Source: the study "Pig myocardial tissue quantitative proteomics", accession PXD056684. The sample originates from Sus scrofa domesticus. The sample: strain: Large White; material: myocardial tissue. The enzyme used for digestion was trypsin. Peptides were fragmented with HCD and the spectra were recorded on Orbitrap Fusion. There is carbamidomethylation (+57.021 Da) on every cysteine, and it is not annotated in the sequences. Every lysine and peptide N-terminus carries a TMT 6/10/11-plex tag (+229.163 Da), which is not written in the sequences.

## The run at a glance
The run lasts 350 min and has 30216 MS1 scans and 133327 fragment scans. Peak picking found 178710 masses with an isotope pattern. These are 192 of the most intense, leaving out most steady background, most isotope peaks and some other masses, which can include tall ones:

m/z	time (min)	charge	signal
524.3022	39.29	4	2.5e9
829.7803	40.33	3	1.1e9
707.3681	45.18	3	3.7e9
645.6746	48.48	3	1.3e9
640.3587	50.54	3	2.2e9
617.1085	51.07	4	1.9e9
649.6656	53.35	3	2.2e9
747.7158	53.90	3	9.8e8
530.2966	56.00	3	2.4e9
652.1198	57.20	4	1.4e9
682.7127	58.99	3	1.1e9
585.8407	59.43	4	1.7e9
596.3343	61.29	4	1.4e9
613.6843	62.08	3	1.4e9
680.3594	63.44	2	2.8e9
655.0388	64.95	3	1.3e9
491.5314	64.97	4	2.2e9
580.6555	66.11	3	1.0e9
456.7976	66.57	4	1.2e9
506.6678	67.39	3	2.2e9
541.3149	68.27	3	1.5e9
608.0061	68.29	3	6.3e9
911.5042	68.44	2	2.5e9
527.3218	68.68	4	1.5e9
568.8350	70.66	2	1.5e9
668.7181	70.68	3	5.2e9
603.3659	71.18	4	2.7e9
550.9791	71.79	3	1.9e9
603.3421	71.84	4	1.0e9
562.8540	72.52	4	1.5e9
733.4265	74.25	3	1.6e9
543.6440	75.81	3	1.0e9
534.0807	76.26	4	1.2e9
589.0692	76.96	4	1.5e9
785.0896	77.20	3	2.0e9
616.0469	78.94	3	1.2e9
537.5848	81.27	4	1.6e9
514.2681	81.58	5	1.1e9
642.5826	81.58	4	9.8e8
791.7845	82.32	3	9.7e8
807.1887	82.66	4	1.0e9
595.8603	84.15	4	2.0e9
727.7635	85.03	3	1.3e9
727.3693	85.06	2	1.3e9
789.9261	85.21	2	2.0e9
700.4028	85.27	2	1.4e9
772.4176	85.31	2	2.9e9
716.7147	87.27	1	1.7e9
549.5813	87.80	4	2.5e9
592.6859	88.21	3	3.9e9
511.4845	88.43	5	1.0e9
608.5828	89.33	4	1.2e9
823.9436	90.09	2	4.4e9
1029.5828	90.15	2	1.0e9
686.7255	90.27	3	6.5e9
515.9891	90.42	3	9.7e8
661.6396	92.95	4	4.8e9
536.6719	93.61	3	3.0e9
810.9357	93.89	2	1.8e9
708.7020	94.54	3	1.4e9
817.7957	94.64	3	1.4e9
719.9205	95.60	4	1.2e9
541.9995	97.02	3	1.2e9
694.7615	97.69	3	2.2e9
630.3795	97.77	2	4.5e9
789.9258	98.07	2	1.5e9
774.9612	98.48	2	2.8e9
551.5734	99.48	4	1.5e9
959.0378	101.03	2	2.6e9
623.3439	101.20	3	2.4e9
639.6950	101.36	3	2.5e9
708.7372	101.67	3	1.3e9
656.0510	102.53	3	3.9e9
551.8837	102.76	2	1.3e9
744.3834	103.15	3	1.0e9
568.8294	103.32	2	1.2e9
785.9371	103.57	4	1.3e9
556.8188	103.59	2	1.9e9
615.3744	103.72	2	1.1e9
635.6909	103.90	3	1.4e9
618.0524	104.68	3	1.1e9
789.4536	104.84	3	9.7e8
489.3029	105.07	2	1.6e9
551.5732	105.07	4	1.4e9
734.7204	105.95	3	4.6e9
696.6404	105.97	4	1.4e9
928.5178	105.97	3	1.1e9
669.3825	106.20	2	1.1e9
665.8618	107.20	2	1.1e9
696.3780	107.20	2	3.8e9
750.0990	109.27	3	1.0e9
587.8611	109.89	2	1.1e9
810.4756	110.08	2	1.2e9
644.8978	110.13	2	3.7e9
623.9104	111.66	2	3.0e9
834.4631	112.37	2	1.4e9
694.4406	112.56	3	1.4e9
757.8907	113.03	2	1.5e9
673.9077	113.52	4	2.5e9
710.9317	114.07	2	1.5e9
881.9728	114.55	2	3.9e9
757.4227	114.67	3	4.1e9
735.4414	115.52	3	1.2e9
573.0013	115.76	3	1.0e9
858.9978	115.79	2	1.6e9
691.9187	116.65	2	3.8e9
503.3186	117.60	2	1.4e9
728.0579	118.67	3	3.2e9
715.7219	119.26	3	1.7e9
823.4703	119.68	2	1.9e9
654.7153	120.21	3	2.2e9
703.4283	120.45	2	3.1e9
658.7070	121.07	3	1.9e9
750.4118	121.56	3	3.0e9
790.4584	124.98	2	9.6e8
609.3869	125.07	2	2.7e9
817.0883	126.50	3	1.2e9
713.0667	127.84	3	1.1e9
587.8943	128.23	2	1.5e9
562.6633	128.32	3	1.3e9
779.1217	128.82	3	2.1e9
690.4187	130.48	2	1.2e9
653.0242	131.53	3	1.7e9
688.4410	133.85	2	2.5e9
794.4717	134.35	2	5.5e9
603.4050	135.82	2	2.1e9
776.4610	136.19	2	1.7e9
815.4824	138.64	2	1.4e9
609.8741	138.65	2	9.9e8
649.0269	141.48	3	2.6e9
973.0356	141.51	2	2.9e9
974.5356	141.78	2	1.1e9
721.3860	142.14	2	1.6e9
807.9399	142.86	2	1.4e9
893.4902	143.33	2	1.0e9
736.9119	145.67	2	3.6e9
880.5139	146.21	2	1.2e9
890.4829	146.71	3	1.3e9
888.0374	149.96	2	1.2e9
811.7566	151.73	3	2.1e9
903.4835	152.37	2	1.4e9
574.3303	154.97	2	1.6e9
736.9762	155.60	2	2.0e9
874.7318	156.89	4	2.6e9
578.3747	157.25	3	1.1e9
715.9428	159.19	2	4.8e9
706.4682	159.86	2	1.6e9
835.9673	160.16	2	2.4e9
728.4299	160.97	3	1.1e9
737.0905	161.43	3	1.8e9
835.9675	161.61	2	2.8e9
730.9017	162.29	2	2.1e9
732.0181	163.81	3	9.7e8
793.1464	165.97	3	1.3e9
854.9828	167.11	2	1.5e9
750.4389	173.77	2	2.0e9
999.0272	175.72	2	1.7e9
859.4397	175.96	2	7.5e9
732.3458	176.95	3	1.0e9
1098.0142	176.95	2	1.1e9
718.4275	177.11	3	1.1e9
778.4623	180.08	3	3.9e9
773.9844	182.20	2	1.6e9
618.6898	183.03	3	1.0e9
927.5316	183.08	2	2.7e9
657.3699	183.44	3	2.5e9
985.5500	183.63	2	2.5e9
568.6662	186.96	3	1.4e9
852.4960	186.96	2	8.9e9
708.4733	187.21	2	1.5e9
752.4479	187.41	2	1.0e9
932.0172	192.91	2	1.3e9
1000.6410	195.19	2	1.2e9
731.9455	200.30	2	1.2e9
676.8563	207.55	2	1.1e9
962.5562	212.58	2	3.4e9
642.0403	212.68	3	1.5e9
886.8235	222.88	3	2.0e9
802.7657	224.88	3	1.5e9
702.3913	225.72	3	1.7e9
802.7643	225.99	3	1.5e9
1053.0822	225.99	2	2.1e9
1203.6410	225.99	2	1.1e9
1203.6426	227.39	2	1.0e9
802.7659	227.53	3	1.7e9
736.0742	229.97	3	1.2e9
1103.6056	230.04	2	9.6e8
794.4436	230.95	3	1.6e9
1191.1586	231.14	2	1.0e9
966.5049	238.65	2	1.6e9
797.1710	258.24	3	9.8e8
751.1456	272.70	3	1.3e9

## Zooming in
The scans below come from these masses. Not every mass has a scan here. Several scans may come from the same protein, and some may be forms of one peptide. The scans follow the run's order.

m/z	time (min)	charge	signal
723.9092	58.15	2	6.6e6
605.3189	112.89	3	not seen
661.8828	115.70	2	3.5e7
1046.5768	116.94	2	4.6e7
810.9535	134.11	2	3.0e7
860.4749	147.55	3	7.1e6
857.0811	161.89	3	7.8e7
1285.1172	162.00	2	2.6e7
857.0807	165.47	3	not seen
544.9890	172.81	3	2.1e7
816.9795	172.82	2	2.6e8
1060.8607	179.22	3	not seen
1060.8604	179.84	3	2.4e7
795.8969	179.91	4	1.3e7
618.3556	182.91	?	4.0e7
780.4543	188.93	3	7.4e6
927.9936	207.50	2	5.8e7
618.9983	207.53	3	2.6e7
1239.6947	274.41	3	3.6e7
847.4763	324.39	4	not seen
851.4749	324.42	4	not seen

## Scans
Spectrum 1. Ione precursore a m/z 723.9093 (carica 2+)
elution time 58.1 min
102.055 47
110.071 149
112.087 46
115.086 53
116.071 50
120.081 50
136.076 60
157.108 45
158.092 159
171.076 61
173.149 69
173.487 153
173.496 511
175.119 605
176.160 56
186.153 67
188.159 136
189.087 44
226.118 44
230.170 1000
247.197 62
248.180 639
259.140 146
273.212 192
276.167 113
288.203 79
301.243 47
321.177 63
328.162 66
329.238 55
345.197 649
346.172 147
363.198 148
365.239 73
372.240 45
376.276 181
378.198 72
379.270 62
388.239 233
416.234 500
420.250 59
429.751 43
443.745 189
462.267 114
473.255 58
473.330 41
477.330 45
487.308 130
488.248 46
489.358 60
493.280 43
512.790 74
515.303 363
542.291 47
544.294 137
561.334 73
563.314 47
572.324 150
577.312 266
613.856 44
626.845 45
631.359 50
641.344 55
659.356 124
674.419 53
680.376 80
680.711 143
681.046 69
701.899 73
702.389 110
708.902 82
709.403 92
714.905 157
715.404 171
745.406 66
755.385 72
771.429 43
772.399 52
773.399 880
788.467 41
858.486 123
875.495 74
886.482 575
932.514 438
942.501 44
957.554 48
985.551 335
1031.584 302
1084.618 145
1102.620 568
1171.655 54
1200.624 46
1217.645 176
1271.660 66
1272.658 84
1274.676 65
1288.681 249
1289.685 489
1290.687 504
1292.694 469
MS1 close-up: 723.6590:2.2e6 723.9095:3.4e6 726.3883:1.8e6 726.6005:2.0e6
ID: DAVGSNIVVSTR 0.99
Ion assignments: 112.087 (R-NH3 immonium), 157.108 (y1-H2O), 158.092 (y1-NH3), 171.076 (ST-H2O internal), 175.119 (y1), 189.087 (ST internal), 230.170 (tag ion), 259.140 (y2-NH3), 276.167 (y2), 345.197 (b1), 346.172 (y3-NH3), 363.198 (y3), 388.239 (a2), 416.234 (b2), 462.267 (y4), 487.308 (a3), 515.303 (b3), 561.334 (y5), 572.324 (b4), 631.359 (a5), 641.344 (b5-H2O), 659.356 (b5), 674.419 (y6), 714.905 (p-H2O^2), 715.404 (p-H2O^2+i), 745.406 (a6), 755.385 (b6-H2O), 771.429 (y7-NH3), 773.399 (b6), 788.467 (y7), 858.486 (a7), 875.495 (y8), 886.482 (b7), 932.514 (y9), 957.554 (a8), 985.551 (b8), 1031.584 (y10), 1084.618 (b9), 1102.620 (y11), 1171.655 (b10)

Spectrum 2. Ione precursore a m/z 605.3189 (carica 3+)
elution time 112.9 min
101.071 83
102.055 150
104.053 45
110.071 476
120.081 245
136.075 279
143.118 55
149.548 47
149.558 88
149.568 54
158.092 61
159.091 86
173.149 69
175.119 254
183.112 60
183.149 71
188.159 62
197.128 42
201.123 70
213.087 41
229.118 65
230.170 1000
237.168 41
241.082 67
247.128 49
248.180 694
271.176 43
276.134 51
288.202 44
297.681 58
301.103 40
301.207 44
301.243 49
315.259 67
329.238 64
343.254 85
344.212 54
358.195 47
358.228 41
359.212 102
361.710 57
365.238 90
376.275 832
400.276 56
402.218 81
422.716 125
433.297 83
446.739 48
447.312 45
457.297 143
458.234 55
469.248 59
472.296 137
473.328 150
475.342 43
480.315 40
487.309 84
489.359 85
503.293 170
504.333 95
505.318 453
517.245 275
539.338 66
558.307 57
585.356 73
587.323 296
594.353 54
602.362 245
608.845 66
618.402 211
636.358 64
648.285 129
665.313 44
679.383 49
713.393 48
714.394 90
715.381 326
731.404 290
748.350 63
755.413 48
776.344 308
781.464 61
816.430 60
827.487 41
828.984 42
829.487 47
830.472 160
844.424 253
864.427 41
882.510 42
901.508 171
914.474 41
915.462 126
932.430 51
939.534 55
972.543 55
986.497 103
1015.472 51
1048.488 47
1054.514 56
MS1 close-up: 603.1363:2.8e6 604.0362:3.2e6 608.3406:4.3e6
ID: GN(+0.98)DMQVGTYIEK 0.98
Ion assignments: 101.071 (Q immonium), 102.055 (E immonium), 104.053 (M immonium), 136.075 (Y immonium), 230.170 (tag ion), 376.275 (y1), 402.218 (b2), 487.309 (y2-H2O), 505.318 (y2), 517.245 (b3), 618.402 (y3), 648.285 (b4), 748.350 (a5), 776.344 (b5), 781.464 (y4), 882.510 (y5), 932.430 (b7), 939.534 (y6), 1015.472 (b8-H2O)

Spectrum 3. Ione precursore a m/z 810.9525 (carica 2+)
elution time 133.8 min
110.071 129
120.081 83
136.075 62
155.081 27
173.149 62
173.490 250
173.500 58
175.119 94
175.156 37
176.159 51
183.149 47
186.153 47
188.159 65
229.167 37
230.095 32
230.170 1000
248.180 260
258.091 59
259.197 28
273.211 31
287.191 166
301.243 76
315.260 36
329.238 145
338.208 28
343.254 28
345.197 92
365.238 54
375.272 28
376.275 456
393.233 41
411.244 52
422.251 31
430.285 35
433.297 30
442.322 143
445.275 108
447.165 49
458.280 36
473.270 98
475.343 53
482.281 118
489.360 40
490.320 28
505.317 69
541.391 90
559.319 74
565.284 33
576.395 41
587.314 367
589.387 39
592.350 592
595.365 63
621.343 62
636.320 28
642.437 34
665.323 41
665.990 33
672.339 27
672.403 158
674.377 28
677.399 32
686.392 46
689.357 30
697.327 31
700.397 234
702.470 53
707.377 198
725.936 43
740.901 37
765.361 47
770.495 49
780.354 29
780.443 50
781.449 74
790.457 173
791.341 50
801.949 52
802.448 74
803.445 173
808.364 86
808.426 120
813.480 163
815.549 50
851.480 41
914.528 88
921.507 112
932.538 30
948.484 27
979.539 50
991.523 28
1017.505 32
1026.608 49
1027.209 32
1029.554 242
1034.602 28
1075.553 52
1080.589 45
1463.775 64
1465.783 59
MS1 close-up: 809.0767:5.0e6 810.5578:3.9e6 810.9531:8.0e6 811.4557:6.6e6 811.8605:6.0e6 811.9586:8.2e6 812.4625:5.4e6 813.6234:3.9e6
ID: GWNILTN(+0.98)SEK 0.99
Ion assignments: 230.170 (tag ion), 259.197 (a1), 287.191 (b1), 376.275 (y1), 445.275 (a2), 473.270 (b2), 505.317 (y2), 559.319 (a3), 587.314 (b3), 592.350 (y3), 672.403 (a4), 700.397 (b4), 707.377 (y4), 801.949 (p-H2O^2), 802.448 (p-H2O^2+i), 808.426 (y5), 813.480 (b5), 914.528 (b6), 921.507 (y6), 1029.554 (b7)

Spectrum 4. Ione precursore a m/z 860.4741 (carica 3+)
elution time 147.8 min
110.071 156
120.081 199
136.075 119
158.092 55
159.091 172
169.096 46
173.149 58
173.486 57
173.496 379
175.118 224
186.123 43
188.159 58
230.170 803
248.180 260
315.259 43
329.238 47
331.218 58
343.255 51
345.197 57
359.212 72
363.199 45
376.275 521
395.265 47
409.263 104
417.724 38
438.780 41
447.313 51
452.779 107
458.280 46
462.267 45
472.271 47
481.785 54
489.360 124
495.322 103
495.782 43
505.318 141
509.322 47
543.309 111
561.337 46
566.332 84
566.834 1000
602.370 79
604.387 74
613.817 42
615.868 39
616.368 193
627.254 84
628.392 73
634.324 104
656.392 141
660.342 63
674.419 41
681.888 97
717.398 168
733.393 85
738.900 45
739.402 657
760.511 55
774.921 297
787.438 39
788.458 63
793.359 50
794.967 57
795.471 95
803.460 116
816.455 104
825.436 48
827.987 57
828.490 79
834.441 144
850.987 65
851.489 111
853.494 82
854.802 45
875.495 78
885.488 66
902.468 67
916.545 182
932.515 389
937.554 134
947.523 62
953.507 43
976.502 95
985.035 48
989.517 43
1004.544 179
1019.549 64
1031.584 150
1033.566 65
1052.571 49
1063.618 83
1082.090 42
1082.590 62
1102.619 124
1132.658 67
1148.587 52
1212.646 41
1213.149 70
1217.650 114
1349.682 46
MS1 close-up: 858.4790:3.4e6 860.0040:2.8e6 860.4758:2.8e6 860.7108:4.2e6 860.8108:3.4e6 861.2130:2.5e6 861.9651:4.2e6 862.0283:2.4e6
Against scan 1, this peptide measures about 1132.60 Da heavier. Shared peaks include that scan's y4, y5, y6, y7, y8, y9, y10 and y11.
ID: KTESIDVMDAVGSNIVVSTR 0.99
Ion assignments: 158.092 (y1-NH3), 175.118 (y1), 230.170 (tag ion), 363.199 (y3), 409.263 (b3^2), 452.779 (b4^2), 462.267 (y4), 509.322 (b5^2), 561.337 (y5), 566.834 (b6^2), 616.368 (b7^2), 674.419 (y6), 681.888 (b8^2), 739.402 (b9^2), 774.921 (b10^2), 788.458 (y7), 854.802 (p-NH3^3), 875.495 (y8), 932.515 (y9), 953.507 (b14^2), 1031.584 (y10), 1102.619 (y11), 1132.658 (b6), 1217.650 (y12)

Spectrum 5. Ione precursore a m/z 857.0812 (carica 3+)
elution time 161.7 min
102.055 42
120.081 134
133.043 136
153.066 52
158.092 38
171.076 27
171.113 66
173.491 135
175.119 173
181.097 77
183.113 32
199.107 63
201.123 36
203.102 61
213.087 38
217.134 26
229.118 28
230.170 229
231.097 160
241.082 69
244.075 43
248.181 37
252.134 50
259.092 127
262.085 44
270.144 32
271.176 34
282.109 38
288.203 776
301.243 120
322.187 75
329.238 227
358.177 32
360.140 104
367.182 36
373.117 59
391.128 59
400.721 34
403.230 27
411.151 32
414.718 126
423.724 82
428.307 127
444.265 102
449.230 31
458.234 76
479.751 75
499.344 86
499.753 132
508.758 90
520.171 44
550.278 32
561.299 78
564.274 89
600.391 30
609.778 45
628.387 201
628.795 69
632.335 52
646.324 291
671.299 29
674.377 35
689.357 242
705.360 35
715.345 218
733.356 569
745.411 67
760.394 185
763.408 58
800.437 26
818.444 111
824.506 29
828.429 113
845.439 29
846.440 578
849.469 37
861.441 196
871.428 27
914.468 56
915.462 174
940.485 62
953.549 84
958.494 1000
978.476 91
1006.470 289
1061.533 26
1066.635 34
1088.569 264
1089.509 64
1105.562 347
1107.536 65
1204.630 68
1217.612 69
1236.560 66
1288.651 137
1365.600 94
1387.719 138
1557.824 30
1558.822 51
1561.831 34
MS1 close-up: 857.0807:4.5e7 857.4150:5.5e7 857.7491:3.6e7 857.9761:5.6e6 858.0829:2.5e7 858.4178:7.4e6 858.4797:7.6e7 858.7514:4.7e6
ID: VDSDSLCTEEVFPTAGAGTDLR 0.99
Ion assignments: 102.055 (E immonium), 120.081 (F immonium), 133.043 (C(cam) immonium), 158.092 (y1-NH3), 171.113 (PT-CO internal), 175.119 (y1), 181.097 (PT-H2O internal), 183.113 (SL-H2O internal), 199.107 (PT internal), 201.123 (SL internal), 203.102 (TE-CO internal), 213.087 (TE-H2O internal), 229.118 (EV internal), 230.170 (tag ion), 231.097 (TE internal), 241.082 (EE-H2O internal), 244.075 (CT-H2O internal), 252.134 (PTA-H2O internal), 259.092 (EE internal), 262.085 (CT internal), 270.144 (PTA internal), 271.176 (y2-NH3), 288.203 (y2), 301.243 (a1), 329.238 (b1), 360.140 (TEE internal), 373.117 (CTE-H2O internal), 391.128 (CTE internal), 403.230 (y3), 444.265 (b2), 479.751 (y10^2), 520.171 (CTEE internal), 561.299 (y5), 632.335 (y6), 646.324 (b4), 689.357 (y7), 705.360 (a5), 715.345 (b5-H2O), 733.356 (b5), 760.394 (y8), 818.444 (a6), 828.429 (b6-H2O), 846.440 (b6), 861.441 (y9), 940.485 (y10-H2O), 958.494 (y10), 978.476 (a7), 1006.470 (b7), 1089.509 (b8-H2O), 1105.562 (y11), 1204.630 (y12), 1236.560 (b9), 1365.600 (b10)

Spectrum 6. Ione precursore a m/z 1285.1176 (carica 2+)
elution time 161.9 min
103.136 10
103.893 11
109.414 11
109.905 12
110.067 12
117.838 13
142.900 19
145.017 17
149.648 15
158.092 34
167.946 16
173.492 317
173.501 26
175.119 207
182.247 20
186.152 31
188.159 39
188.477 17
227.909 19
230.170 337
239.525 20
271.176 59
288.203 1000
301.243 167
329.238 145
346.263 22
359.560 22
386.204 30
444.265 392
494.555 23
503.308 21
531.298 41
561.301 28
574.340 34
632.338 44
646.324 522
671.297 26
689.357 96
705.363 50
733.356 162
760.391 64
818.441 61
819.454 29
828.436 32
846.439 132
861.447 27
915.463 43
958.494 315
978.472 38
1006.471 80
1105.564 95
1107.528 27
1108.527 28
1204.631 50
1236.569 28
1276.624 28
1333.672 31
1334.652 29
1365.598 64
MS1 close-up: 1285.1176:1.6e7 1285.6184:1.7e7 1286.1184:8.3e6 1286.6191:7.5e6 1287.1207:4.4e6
The same neutral mass as scan 5, at another charge and at about the same time. The peaks in common include that scan's y5, y6, y7, y8, y9, y10, y11 and y12.
ID: VDSDSLCTEEVFPTAGAGTDLR 0.99
Ion assignments: 158.092 (y1-NH3), 175.119 (y1), 230.170 (tag ion), 271.176 (y2-NH3), 288.203 (y2), 301.243 (a1), 329.238 (b1), 386.204 (y3-NH3), 444.265 (b2), 531.298 (b3), 561.301 (y5), 632.338 (y6), 646.324 (b4), 689.357 (y7), 705.363 (a5), 733.356 (b5), 760.391 (y8), 818.441 (a6), 828.436 (b6-H2O), 846.439 (b6), 861.447 (y9), 958.494 (y10), 978.472 (a7), 1006.471 (b7), 1105.564 (y11), 1107.528 (b8), 1108.527 (b8+i), 1204.631 (y12), 1236.569 (b9), 1333.672 (y13), 1365.598 (b10)

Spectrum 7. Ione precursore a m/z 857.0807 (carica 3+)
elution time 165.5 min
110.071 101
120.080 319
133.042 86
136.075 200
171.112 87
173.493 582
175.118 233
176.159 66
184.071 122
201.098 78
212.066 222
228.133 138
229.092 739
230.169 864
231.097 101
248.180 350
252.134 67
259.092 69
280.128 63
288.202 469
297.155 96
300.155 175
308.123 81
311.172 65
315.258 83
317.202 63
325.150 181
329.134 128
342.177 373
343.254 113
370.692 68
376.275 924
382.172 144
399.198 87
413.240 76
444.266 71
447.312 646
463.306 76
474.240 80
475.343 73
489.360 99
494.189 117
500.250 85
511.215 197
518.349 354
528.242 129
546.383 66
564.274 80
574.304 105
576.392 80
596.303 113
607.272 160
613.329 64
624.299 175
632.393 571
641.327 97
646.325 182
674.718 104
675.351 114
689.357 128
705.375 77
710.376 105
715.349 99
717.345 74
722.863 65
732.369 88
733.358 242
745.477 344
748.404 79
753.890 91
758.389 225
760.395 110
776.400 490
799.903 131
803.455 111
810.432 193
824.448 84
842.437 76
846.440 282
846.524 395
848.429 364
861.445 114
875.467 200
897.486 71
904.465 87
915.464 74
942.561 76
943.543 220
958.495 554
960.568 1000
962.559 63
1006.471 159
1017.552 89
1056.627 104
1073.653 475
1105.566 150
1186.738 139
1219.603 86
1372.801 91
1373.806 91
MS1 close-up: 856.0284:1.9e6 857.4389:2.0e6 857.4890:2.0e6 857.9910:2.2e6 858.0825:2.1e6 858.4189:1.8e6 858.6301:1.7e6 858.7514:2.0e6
The same neutral mass as scan 6, at another charge, but 4 min later. The peaks in common include scan 6's b7, y1, y2, y7, y8, y9, y10 and y11.
ID: VDSDSLCTEEVFPTAGAGTDLR 0.99
Ion assignments: 120.080 (F immonium), 133.042 (C(cam) immonium), 175.118 (y1), 230.169 (tag ion), 288.202 (y2), 444.266 (b2), 646.325 (b4), 689.357 (y7), 715.349 (b5-H2O), 722.863 (y14-H2O^2), 733.358 (b5), 760.395 (y8), 846.440 (b6), 861.445 (y9), 958.495 (y10), 1006.471 (b7), 1105.566 (y11)

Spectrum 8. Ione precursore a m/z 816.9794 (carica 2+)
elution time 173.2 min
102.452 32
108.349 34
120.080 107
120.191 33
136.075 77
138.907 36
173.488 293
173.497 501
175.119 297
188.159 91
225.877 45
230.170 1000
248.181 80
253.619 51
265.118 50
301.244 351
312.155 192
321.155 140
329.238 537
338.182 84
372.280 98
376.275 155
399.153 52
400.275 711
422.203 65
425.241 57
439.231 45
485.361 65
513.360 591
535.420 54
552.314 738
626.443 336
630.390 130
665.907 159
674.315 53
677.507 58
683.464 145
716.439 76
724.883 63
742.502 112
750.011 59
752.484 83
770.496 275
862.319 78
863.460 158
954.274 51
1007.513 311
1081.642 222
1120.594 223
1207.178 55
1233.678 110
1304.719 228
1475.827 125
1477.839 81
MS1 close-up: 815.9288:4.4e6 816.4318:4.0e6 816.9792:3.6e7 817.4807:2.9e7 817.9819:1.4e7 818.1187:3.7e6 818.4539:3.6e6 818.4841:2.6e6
ID: VALIGSPVDLTYR 0.99
Ion assignments: 136.075 (Y immonium), 175.119 (y1), 230.170 (tag ion), 265.118 (TY internal), 301.244 (a1), 312.155 (PVD internal), 321.155 (y2-NH3), 329.238 (b1), 338.182 (y2), 372.280 (a2), 400.275 (b2), 422.203 (y3-NH3), 425.241 (PVDL internal), 439.231 (y3), 485.361 (a3), 513.360 (b3), 552.314 (y4), 626.443 (b4), 683.464 (b5), 742.502 (a6), 752.484 (b6-H2O), 770.496 (b6), 863.460 (y7), 1007.513 (y9), 1081.642 (b9), 1120.594 (y10), 1233.678 (y11), 1304.719 (y12)

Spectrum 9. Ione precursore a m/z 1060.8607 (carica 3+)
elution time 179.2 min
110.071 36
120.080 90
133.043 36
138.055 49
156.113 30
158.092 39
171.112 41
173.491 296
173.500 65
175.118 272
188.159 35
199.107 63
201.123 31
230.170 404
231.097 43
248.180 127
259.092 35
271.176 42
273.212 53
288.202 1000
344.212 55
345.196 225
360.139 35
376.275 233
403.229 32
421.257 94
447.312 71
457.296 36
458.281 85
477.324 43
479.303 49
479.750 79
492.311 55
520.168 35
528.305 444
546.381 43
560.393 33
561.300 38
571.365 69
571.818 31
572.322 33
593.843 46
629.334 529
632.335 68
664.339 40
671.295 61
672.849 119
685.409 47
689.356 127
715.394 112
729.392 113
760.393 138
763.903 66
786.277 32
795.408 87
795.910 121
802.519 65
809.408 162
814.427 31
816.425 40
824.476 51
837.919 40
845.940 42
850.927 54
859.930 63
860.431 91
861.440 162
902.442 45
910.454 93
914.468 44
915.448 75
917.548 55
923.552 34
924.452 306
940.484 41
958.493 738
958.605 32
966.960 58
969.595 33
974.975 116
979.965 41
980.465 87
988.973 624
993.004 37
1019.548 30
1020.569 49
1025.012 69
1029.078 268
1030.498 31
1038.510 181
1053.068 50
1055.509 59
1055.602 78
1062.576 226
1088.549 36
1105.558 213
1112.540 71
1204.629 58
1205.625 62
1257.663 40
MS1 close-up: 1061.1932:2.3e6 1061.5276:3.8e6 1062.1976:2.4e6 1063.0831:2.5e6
Against scan 5, this peptide measures about 611.34 Da heavier. The peaks in common include that scan's y6, y7, y8, y9, y10, y10^2, y11 and y12. Shifted by that mass: scan 5's b2 to 1055.602 (b7 here), b4 to 1257.663 (b9 here).
ID: DLLNRVDSDSLCTEEVFPTAGAGTDLR 0.99
Ion assignments: 120.080 (F immonium), 133.043 (C(cam) immonium), 158.092 (y1-NH3), 171.112 (PT-CO internal), 175.118 (y1), 199.107 (PT internal), 201.123 (SL internal), 230.170 (tag ion), 231.097 (TE internal), 259.092 (EE internal), 271.176 (y2-NH3), 288.202 (y2), 345.196 (b1), 360.139 (TEE internal), 403.229 (y3), 421.257 (b5^2), 458.281 (b2), 479.750 (y10^2), 520.168 (CTEE internal), 528.305 (b7^2), 561.300 (y5), 571.365 (b3), 571.818 (b8^2), 572.322 (b8^2+i), 629.334 (b9^2), 632.335 (y6), 664.339 (b10-NH3^2), 672.849 (b10^2), 685.409 (b4), 689.356 (y7), 729.392 (b11^2), 760.393 (y8), 809.408 (b12^2), 824.476 (b5-NH3), 850.927 (b13-H2O^2), 859.930 (b13^2), 860.431 (b13^2+i), 861.440 (y9), 915.448 (b14-H2O^2), 923.552 (b6-NH3), 924.452 (b14^2), 940.484 (y10-H2O), 958.493 (y10), 979.965 (b15-H2O^2), 980.465 (b15-NH3^2), 988.973 (b15^2), 1038.510 (b16^2), 1055.602 (b7), 1105.558 (y11), 1204.629 (y12), 1205.625 (y12+i), 1257.663 (b9)

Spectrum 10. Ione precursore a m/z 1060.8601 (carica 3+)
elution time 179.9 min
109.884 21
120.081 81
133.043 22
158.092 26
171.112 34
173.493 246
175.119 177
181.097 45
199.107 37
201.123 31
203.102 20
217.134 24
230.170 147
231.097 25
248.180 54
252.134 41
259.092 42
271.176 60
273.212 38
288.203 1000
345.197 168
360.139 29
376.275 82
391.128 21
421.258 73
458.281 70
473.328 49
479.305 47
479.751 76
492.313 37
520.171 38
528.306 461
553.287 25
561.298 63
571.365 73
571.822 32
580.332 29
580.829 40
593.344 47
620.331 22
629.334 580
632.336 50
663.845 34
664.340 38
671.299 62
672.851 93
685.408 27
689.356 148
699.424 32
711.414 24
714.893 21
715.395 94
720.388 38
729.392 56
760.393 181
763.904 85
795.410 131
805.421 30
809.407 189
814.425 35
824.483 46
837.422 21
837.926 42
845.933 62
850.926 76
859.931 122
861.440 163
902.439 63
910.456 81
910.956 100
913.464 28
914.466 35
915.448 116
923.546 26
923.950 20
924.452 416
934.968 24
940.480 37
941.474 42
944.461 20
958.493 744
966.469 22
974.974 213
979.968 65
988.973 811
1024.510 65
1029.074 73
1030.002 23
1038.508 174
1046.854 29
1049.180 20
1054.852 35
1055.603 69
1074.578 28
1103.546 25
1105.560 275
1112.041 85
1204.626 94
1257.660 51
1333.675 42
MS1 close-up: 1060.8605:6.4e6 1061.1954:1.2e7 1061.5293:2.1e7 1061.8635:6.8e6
Same precursor as scan 9. Shared peaks include that scan's y6, y7, y8, y9, y10, y10^2, y11 and y12.
ID: DLLNRVDSDSLCTEEVFPTAGAGTDLR 0.99
Ion assignments: 120.081 (F immonium), 133.043 (C(cam) immonium), 158.092 (y1-NH3), 171.112 (PT-CO internal), 175.119 (y1), 181.097 (PT-H2O internal), 199.107 (PT internal), 201.123 (SL internal), 203.102 (TE-CO internal), 230.170 (tag ion), 231.097 (TE internal), 259.092 (EE internal), 271.176 (y2-NH3), 288.203 (y2), 345.197 (b1), 360.139 (TEE internal), 391.128 (CTE internal), 421.258 (b5^2), 458.281 (b2), 479.751 (y10^2), 520.171 (CTEE internal), 528.306 (b7^2), 553.287 (y11^2), 561.298 (y5), 571.365 (b3), 571.822 (b8^2), 620.331 (b9-H2O^2), 629.334 (b9^2), 632.336 (y6), 663.845 (b10-H2O^2), 664.340 (b10-NH3^2), 672.851 (b10^2), 685.408 (b4), 689.356 (y7), 720.388 (b11-H2O^2), 729.392 (b11^2), 760.393 (y8), 809.407 (b12^2), 824.483 (b5-NH3), 850.926 (b13-H2O^2), 859.931 (b13^2), 861.440 (y9), 915.448 (b14-H2O^2), 923.546 (b6-NH3), 924.452 (b14^2), 940.480 (y10-H2O), 941.474 (y10-NH3), 958.493 (y10), 979.968 (b15-H2O^2), 988.973 (b15^2), 1030.002 (b16-NH3^2), 1038.508 (b16^2), 1054.852 (p-H2O^3), 1055.603 (b7), 1105.560 (y11), 1112.041 (b17^2), 1204.626 (y12), 1257.660 (b9), 1333.675 (y13)

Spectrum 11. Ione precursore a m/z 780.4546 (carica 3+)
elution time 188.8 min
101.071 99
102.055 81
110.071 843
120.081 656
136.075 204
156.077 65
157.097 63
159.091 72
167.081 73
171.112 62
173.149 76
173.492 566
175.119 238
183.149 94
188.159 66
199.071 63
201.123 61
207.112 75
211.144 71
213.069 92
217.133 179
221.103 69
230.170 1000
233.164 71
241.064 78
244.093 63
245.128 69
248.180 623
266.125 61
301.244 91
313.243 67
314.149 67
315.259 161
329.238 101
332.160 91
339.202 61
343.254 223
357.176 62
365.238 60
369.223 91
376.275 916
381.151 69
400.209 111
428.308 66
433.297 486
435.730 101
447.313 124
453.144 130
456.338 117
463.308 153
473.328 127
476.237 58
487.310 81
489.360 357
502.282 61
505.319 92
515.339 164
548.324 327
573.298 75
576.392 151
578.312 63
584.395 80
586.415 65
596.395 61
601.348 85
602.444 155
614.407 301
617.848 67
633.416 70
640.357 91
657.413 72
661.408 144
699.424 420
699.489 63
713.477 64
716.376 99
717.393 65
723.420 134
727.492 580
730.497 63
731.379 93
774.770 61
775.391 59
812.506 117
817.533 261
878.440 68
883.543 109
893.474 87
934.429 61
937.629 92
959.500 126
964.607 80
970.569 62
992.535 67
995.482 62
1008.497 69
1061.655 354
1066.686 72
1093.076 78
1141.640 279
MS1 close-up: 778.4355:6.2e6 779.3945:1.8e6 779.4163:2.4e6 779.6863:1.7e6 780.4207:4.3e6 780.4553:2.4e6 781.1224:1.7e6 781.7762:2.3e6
ID: ILQDIASGNHPFSQILK 0.99
Ion assignments: 101.071 (Q immonium), 110.071 (H immonium), 120.081 (F immonium), 230.170 (tag ion), 314.149 (PFS-H2O internal), 315.259 (a1), 332.160 (PFS internal), 343.254 (b1), 357.176 (LQD internal), 376.275 (y1), 456.338 (b2), 489.360 (y2), 573.298 (PFSQI internal), 584.395 (b3), 602.444 (y3), 699.424 (b4), 713.477 (y4-NH3), 730.497 (y4), 812.506 (b5), 817.533 (y5), 883.543 (b6), 964.607 (y6), 970.569 (b7), 1061.655 (y7), 1141.640 (b9)

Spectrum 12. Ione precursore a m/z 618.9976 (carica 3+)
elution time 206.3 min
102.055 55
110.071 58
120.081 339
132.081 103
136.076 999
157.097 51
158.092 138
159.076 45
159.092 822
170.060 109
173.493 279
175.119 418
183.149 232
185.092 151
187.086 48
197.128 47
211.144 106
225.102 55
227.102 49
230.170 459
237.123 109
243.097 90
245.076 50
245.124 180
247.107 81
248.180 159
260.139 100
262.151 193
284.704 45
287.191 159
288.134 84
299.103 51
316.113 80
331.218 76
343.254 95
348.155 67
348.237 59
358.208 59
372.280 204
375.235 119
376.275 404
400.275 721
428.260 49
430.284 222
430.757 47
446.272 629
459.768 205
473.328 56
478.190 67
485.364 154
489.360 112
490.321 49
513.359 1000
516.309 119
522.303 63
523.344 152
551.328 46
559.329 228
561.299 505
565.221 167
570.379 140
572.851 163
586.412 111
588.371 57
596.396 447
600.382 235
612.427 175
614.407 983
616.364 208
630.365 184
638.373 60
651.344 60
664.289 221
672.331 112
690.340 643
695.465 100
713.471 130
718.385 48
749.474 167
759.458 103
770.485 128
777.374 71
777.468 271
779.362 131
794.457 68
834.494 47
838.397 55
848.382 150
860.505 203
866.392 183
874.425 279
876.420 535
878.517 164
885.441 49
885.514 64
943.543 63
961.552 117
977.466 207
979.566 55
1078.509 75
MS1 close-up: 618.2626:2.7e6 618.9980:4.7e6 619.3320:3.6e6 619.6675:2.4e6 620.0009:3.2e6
ID: GLLTYTTWEDALSR 0.99
Ion assignments: 102.055 (E immonium), 136.076 (Y immonium), 158.092 (y1-NH3), 159.092 (W immonium), 175.119 (y1), 230.170 (tag ion), 245.076 (ED internal), 245.124 (y2-NH3), 260.139 (TW-CO internal), 262.151 (y2), 287.191 (b1), 288.134 (TW internal), 316.113 (EDA internal), 358.208 (y3-NH3), 372.280 (a2), 375.235 (y3), 400.275 (b2), 428.260 (y4-H2O), 446.272 (y4), 485.364 (a3), 513.359 (b3), 561.299 (y5), 586.412 (a4), 596.396 (b4-H2O), 614.407 (b4), 672.331 (y6-H2O), 690.340 (y6), 749.474 (a5), 759.458 (b5-H2O), 777.468 (b5), 860.505 (b6-H2O), 876.420 (y7), 878.517 (b6), 961.552 (b7-H2O), 977.466 (y8), 979.566 (b7), 1078.509 (y9)

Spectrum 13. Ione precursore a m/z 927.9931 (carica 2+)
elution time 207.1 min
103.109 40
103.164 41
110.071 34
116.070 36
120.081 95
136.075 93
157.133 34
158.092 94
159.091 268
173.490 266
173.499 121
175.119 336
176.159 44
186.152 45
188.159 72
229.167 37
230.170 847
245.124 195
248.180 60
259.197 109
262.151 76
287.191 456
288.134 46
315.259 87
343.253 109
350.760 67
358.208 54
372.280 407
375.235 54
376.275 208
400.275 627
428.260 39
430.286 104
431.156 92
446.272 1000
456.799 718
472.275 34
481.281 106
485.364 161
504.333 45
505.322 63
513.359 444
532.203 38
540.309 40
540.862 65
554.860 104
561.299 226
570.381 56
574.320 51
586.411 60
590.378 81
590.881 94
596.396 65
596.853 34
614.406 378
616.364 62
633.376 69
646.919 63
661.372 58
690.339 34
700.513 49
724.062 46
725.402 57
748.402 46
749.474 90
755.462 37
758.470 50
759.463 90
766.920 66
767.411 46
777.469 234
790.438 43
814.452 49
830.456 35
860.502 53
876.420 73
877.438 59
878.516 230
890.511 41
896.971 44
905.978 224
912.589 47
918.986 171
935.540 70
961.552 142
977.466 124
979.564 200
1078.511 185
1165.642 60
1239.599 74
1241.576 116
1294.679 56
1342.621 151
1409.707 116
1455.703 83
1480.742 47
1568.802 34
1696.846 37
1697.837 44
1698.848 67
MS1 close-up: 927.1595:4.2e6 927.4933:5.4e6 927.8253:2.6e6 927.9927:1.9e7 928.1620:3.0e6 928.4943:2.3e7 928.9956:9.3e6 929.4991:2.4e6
The same neutral mass as scan 12, at another charge. Shared peaks include that scan's y2, y3, y4, y5, y6, y7, y8 and y9.
ID: GLLTYTTWEDALSR 0.99
Ion assignments: 136.075 (Y immonium), 158.092 (y1-NH3), 159.091 (W immonium), 175.119 (y1), 230.170 (tag ion), 245.124 (y2-NH3), 259.197 (a1), 262.151 (y2), 287.191 (b1), 288.134 (TW internal), 358.208 (y3-NH3), 372.280 (a2), 375.235 (y3), 400.275 (b2), 428.260 (y4-H2O), 431.156 (WED internal), 446.272 (y4), 485.364 (a3), 513.359 (b3), 532.203 (TWED internal), 561.299 (y5), 586.411 (a4), 596.396 (b4-H2O), 614.406 (b4), 690.339 (y6), 749.474 (a5), 759.463 (b5-H2O), 777.469 (b5), 860.502 (b6-H2O), 876.420 (y7), 878.516 (b6), 918.986 (p-H2O^2), 961.552 (b7-H2O), 977.466 (y8), 979.564 (b7), 1078.511 (y9), 1165.642 (b8), 1241.576 (y10), 1294.679 (b9), 1342.621 (y11), 1409.707 (b10), 1455.703 (y12), 1480.742 (b11), 1568.802 (y13)

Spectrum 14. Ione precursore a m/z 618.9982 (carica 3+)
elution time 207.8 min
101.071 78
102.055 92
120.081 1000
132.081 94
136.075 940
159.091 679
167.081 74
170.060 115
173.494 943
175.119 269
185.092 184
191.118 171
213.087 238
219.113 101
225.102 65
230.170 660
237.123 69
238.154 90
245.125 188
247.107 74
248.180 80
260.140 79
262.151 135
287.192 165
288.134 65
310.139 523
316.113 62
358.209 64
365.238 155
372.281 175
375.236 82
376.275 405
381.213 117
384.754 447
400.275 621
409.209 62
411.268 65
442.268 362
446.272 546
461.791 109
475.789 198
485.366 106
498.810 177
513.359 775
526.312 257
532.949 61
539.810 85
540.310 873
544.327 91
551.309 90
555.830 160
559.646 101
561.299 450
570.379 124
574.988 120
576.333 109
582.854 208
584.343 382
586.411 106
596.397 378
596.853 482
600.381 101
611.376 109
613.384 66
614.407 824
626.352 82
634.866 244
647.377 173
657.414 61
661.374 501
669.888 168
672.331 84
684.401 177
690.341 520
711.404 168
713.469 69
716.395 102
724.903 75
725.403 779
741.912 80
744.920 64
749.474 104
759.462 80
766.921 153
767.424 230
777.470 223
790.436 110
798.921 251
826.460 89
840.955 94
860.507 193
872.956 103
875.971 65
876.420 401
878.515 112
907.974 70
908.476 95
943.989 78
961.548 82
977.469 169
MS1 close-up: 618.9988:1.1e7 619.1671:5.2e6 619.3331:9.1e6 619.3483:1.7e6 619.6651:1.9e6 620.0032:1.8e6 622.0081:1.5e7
The same neutral mass as scan 13, at another charge. The peaks in common include scan 13's y1, y2, y3, y4, y5, y6, y7 and y8.
ID: GLLTYTTWEDALSR 0.99
Ion assignments: 102.055 (E immonium), 136.075 (Y immonium), 159.091 (W immonium), 175.119 (y1), 230.170 (tag ion), 245.125 (y2-NH3), 262.151 (y2), 287.192 (b1), 316.113 (EDA internal), 358.209 (y3-NH3), 372.281 (a2), 375.236 (y3), 400.275 (b2), 446.272 (y4), 485.366 (a3), 513.359 (b3), 561.299 (y5), 586.411 (a4), 596.397 (b4-H2O), 614.407 (b4), 672.331 (y6-H2O), 690.341 (y6), 749.474 (a5), 759.462 (b5-H2O), 777.470 (b5), 860.507 (b6-H2O), 876.420 (y7), 878.515 (b6), 961.548 (b7-H2O), 977.469 (y8)

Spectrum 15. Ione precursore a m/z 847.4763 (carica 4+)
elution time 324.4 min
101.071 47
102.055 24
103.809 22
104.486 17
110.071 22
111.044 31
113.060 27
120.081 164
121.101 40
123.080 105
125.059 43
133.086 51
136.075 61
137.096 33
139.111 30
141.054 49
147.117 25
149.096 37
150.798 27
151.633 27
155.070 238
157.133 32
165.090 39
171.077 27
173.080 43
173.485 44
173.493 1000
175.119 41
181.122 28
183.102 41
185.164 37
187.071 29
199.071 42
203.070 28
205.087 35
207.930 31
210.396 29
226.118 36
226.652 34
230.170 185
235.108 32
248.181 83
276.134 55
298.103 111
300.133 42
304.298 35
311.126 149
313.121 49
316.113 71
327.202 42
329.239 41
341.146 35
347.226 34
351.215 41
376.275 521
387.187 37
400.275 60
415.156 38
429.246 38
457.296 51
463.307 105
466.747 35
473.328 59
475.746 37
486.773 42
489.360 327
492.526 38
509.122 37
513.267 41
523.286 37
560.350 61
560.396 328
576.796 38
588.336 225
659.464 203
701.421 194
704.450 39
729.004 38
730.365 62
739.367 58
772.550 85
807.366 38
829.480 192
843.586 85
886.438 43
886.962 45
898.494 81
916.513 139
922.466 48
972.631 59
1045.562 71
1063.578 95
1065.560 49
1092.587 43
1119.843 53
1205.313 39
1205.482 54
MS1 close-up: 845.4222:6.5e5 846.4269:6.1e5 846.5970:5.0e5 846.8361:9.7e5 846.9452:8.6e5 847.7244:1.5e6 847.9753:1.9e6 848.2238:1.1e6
ID: VAGMLQSFQGNDVAAIAGGLVDAEALVALK 0.99
Ion assignments: 101.071 (Q immonium), 102.055 (E immonium), 120.081 (F immonium), 230.170 (tag ion), 298.103 (DAE-H2O internal), 300.133 (QGN internal), 316.113 (DAE internal), 327.202 (AAIA internal), 329.239 (b1), 376.275 (y1), 400.275 (b2), 415.156 (QGND internal), 457.296 (b3), 489.360 (y2), 560.396 (y3), 588.336 (b4), 659.464 (y4), 701.421 (b5), 772.550 (y5), 829.480 (b6), 843.586 (y6), 898.494 (b7-H2O), 916.513 (b7), 972.631 (y7), 1045.562 (b8-H2O), 1063.578 (b8)

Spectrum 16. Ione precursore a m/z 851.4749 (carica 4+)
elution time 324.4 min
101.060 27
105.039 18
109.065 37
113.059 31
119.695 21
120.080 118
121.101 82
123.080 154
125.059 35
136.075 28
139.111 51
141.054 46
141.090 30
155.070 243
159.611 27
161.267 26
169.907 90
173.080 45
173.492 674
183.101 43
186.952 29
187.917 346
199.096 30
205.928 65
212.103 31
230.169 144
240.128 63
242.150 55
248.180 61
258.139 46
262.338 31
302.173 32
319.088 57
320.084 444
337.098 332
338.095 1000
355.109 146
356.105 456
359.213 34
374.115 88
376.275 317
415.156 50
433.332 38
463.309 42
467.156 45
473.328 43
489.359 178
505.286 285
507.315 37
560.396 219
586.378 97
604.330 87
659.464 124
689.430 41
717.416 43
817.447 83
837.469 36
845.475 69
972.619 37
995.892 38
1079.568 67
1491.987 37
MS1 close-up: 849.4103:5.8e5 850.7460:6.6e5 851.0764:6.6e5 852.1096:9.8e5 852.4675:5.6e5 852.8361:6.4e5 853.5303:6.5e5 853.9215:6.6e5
Against scan 15, this peptide measures about 15.99 Da heavier. Recurring here: that scan's y1, y2, y3, y4 and y7. Shifted by that mass: scan 15's b4 to 604.330, b5 to 717.416, b6 to 845.475, b8 to 1079.568.
ID: VAGM(+15.99)LQSFQGNDVAAIAGGLVDAEALVALK 0.90
Ion assignments: 120.080 (F immonium), 230.169 (tag ion), 376.275 (y1), 489.359 (y2), 560.396 (y3), 604.330 (b4), 659.464 (y4), 717.416 (b5), 845.475 (b6), 972.619 (y7), 1079.568 (b8)

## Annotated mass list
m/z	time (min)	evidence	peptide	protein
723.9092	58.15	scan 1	DAVGSNIVVSTR	NDUFS1
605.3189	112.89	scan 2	GN(+0.98)DMQVGTYIEK	NDUFS1
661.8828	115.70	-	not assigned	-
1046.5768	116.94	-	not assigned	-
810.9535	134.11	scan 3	GWNILTN(+0.98)SEK	NDUFS1
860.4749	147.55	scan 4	KTESIDVMDAVGSNIVVSTR	NDUFS1
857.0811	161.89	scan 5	VDSDSLCTEEVFPTAGAGTDLR	NDUFS1
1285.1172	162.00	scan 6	VDSDSLCTEEVFPTAGAGTDLR	NDUFS1
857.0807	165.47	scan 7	VDSDSLCTEEVFPTAGAGTDLR	NDUFS1
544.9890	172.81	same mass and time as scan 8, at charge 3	VALIGSPVDLTYR	NDUFS1
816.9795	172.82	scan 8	VALIGSPVDLTYR	NDUFS1
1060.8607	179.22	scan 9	DLLNRVDSDSLCTEEVFPTAGAGTDLR	NDUFS1
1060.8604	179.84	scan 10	DLLNRVDSDSLCTEEVFPTAGAGTDLR	NDUFS1
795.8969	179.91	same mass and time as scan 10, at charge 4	DLLNRVDSDSLCTEEVFPTAGAGTDLR	NDUFS1
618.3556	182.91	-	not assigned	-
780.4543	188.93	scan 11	ILQDIASGNHPFSQILK	NDUFS1
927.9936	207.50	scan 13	GLLTYTTWEDALSR	NDUFS1
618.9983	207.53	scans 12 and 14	GLLTYTTWEDALSR	NDUFS1
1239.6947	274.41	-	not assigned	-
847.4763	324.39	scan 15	VAGMLQSFQGNDVAAIAGGLVDAEALVALK	NDUFS1
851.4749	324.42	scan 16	VAGM(+15.99)LQSFQGNDVAAIAGGLVDAEALVALK	NDUFS1

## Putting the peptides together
- Scans 1, 2, 3, 4, 5, 6, 7, 8, 9, 10, 11, 12, 13, 14, 15 and 16: 10 peptides of NADH-ubiquinone oxidoreductase 75 kDa subunit, mitochondrial (NDUFS1, A0A8D1AAL8). These scans cover residues 121-130, 223-234, 269-288, 334-404, 451-463 and 473-489 of its 749 residues.